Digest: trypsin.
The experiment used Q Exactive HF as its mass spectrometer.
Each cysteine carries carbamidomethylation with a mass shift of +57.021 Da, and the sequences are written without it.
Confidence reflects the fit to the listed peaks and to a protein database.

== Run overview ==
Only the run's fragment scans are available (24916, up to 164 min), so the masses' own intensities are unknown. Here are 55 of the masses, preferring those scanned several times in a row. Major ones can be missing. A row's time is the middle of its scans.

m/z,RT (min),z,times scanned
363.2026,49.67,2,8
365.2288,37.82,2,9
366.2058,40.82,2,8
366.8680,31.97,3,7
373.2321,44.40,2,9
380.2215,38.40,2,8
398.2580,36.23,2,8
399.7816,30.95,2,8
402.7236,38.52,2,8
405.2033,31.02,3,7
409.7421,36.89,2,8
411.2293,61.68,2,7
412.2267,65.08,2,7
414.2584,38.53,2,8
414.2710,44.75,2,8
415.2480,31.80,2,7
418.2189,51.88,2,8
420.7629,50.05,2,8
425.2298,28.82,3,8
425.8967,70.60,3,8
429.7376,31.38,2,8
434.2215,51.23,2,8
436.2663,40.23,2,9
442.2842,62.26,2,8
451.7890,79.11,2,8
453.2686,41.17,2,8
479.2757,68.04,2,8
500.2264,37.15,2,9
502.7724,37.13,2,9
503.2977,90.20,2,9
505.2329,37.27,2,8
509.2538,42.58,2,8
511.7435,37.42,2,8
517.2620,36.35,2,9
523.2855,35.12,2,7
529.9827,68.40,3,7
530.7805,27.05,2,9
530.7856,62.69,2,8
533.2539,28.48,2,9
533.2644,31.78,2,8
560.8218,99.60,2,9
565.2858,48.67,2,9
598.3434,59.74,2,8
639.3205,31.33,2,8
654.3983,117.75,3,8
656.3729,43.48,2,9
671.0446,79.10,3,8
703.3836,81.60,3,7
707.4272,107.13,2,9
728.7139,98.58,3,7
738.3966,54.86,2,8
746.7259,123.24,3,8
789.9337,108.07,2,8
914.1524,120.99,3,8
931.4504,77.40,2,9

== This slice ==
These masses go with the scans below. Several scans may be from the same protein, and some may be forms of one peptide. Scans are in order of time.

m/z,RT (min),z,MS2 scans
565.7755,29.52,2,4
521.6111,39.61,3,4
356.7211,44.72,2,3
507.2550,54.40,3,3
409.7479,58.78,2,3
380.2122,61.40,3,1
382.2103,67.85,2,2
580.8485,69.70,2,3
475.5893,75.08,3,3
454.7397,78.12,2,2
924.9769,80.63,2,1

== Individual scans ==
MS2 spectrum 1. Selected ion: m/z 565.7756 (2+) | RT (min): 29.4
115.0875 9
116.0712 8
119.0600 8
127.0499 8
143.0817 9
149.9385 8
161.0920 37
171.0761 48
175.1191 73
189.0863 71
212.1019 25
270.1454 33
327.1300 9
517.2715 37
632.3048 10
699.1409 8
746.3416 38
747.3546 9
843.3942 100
Labelled peaks: 175.1191 y1, 517.2715 y4, 632.3048 y5, 746.3416 y6, 843.3942 y7, 189.0863 b2, 171.0761 b2-H2O, 270.1454 b3-H2O, 161.0920 a2, 212.1019 internal-PN, 327.1300 internal-PND
Peptide call: TSVPNDNIDR
Estimated confidence: 0.99

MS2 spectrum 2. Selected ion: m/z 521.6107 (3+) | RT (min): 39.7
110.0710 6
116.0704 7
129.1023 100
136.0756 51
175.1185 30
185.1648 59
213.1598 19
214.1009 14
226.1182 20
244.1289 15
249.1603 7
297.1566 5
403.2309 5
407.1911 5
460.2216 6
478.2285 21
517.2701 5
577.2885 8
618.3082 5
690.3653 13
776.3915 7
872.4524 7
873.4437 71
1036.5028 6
Labelled peaks: 175.1185 y1, 403.2309 y3, 517.2701 y4, 776.3915 y7, 873.4437 y8, 1036.5028 y9, 213.1598 b2, 185.1648 a2, 244.1289 internal-DK, 407.1911 internal-DKY, 478.2285 internal-ADKY, 136.0756 imm Y
Peptide call: VLADKYPSATNVQ(deam)R
Estimated confidence: 0.90
Other candidates: VLADKYPSATN(deam)VQR (0.05)

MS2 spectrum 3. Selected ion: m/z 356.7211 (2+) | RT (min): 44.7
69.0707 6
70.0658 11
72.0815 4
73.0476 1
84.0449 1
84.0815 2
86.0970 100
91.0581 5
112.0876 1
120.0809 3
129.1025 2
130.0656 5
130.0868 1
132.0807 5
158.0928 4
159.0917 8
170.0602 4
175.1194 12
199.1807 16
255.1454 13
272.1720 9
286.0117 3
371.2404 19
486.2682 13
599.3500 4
Labelled peaks: nothing assigned
Peptide call: no confident match

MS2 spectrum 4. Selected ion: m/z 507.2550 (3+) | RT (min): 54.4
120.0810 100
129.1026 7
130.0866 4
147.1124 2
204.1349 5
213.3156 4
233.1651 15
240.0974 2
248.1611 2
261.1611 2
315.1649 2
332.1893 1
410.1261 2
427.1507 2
Labelled peaks: 147.1124 y1, 204.1349 y2, 315.1649 b4, 129.1026 y1-H2O, 130.0866 y1-NH3
Peptide call: SAVGEAEDTITELGK
Estimated confidence: 0.60

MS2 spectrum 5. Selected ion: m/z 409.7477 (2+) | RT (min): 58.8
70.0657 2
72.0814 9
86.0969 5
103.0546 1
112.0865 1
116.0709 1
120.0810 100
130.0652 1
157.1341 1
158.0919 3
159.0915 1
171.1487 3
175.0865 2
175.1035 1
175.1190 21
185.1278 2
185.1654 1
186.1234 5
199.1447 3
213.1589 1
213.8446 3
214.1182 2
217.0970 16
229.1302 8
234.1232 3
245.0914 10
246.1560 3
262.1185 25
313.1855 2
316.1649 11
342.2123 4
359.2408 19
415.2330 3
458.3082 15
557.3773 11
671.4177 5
Labelled peaks: 175.1190 y1, 246.1560 y2, 359.2408 y3, 458.3082 y4, 557.3773 y5, 671.4177 y6, 262.1185 b2, 158.0919 y1-NH3, 229.1302 y2-NH3, 342.2123 y3-NH3, 245.0914 b2-NH3, 234.1232 a2, 157.1341 internal-LA-CO, 171.1487 internal-VV-CO, 185.1278 internal-LA, 185.1654 internal-VL-CO, 186.1234 internal-NV-CO, 199.1447 internal-VV, 213.1589 internal-VL, 214.1182 internal-NV, 313.1855 internal-NVV, 72.0814 imm V, 86.0969 imm L/I, 112.0865 imm R-NH3, 120.0810 imm F
Peptide call: FNVVLAR
Estimated confidence: 0.90
Other candidates: FNVVIAR (0.10)

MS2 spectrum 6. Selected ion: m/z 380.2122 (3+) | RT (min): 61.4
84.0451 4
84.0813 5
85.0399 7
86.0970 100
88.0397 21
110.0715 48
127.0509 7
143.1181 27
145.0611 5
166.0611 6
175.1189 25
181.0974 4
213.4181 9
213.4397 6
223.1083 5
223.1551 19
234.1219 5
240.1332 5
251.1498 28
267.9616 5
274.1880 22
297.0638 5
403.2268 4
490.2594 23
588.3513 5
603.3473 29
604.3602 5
Labelled peaks: 175.1189 y1, 274.1880 y2, 403.2268 y3, 490.2594 y4, 603.3473 y5, 88.0397 a1, 145.0611 a2, 223.1551 internal-LH-CO, 251.1498 internal-LH, 84.0451 imm E-H2O, 86.0970 imm L/I, 110.0715 imm H
Peptide call: DGLLHISEVR
Estimated confidence: 0.95

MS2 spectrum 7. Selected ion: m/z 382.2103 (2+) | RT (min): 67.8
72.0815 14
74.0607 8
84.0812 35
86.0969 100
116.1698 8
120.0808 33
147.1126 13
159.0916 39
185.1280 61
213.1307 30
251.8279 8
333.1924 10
Labelled peaks: nothing assigned
Peptide call: not identified

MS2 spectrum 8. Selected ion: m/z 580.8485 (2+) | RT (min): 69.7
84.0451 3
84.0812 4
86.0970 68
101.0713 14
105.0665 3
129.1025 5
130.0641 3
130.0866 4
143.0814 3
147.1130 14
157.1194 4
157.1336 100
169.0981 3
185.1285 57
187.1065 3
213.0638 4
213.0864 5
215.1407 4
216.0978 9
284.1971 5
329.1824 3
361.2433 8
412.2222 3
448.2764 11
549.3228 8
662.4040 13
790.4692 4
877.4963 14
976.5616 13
Labelled peaks: 147.1130 y1, 361.2433 y3, 448.2764 y4, 549.3228 y5, 662.4040 y6, 790.4692 y7, 877.4963 y8, 976.5616 y9, 185.1285 b2, 284.1971 b3, 129.1025 y1-H2O, 130.0866 y1-NH3, 157.1336 a2, 169.0981 internal-VS-H2O, 187.1065 internal-VS, 215.1407 internal-LT, 216.0978 internal-SQ, 329.1824 internal-SQL, 84.0451 imm Q-NH3, 84.0812 imm K-NH3, 86.0970 imm L/I, 101.0713 imm Q
Peptide call: AIVSQLTSTLK
Estimated confidence: 0.99

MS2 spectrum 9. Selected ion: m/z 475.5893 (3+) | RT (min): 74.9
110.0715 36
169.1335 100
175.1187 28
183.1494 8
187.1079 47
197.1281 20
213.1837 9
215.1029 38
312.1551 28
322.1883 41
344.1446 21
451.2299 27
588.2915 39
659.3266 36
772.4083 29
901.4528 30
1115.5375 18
Labelled peaks: 175.1187 y1, 322.1883 y2, 451.2299 y3, 588.2915 y4, 659.3266 y5, 772.4083 y6, 901.4528 y7, 1115.5375 y9, 183.1494 a2, 169.1335 internal-PV-CO, 187.1079 internal-VD-CO, 197.1281 internal-PV, 215.1029 internal-VD, 312.1551 internal-PVD, 344.1446 internal-DVE, 110.0715 imm H
Peptide call: IPVDVELAHEFR
Estimated confidence: 0.60
Other candidates: VPVEVELAHEFR (0.25)

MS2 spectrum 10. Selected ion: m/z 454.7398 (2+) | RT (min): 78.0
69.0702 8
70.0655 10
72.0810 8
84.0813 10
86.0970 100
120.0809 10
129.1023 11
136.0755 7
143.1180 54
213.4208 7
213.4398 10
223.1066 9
Labelled peaks: 129.1023 y1-H2O, 72.0810 imm V, 84.0813 imm K-NH3, 120.0809 imm F
Peptide call: KEEFEVK
Estimated confidence: 0.35

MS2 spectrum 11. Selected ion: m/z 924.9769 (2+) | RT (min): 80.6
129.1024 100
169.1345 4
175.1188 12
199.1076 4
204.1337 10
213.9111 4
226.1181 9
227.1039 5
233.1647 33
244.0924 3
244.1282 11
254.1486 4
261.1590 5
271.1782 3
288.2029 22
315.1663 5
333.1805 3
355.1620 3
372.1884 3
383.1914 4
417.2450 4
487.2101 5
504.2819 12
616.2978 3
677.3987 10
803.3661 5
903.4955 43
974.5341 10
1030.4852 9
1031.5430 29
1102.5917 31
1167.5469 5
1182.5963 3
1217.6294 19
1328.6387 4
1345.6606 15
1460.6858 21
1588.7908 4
Labelled peaks: 175.1188 y1, 288.2029 y2, 417.2450 y3, 677.3987 y5, 903.4955 y7, 974.5341 y8, 1031.5430 y9, 1102.5917 y10, 1217.6294 y11, 1345.6606 y12, 1460.6858 y13, 1588.7908 y14, 261.1590 b2, 504.2819 b4, 271.1782 y2-NH3, 1328.6387 y12-NH3, 233.1647 a2, 199.1076 internal-PE-CO, 226.1181 internal-GAP, 227.1039 internal-PE, 244.0924 internal-DQ, 244.1282 internal-KD, 355.1620 internal-GAPE, 372.1884 internal-KDQ, 616.2978 internal-PEFLE
Peptide call: FIKDQDAGAPEFLELR
Estimated confidence: 0.99

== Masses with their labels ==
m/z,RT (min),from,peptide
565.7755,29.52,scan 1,TSVPNDNIDR
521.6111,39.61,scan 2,VLADKYPSATNVQ(deam)R (site uncertain)
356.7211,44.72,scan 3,not assigned
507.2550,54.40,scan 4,SAVGEAEDTITELGK (uncertain)
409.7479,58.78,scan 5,FNVVLAR
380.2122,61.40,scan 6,DGLLHISEVR
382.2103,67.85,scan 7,not assigned
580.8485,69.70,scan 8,AIVSQLTSTLK
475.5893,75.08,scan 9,IPVDVELAHEFR (uncertain)
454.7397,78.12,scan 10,KEEFEVK (only a guess)
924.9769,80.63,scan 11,FIKDQDAGAPEFLELR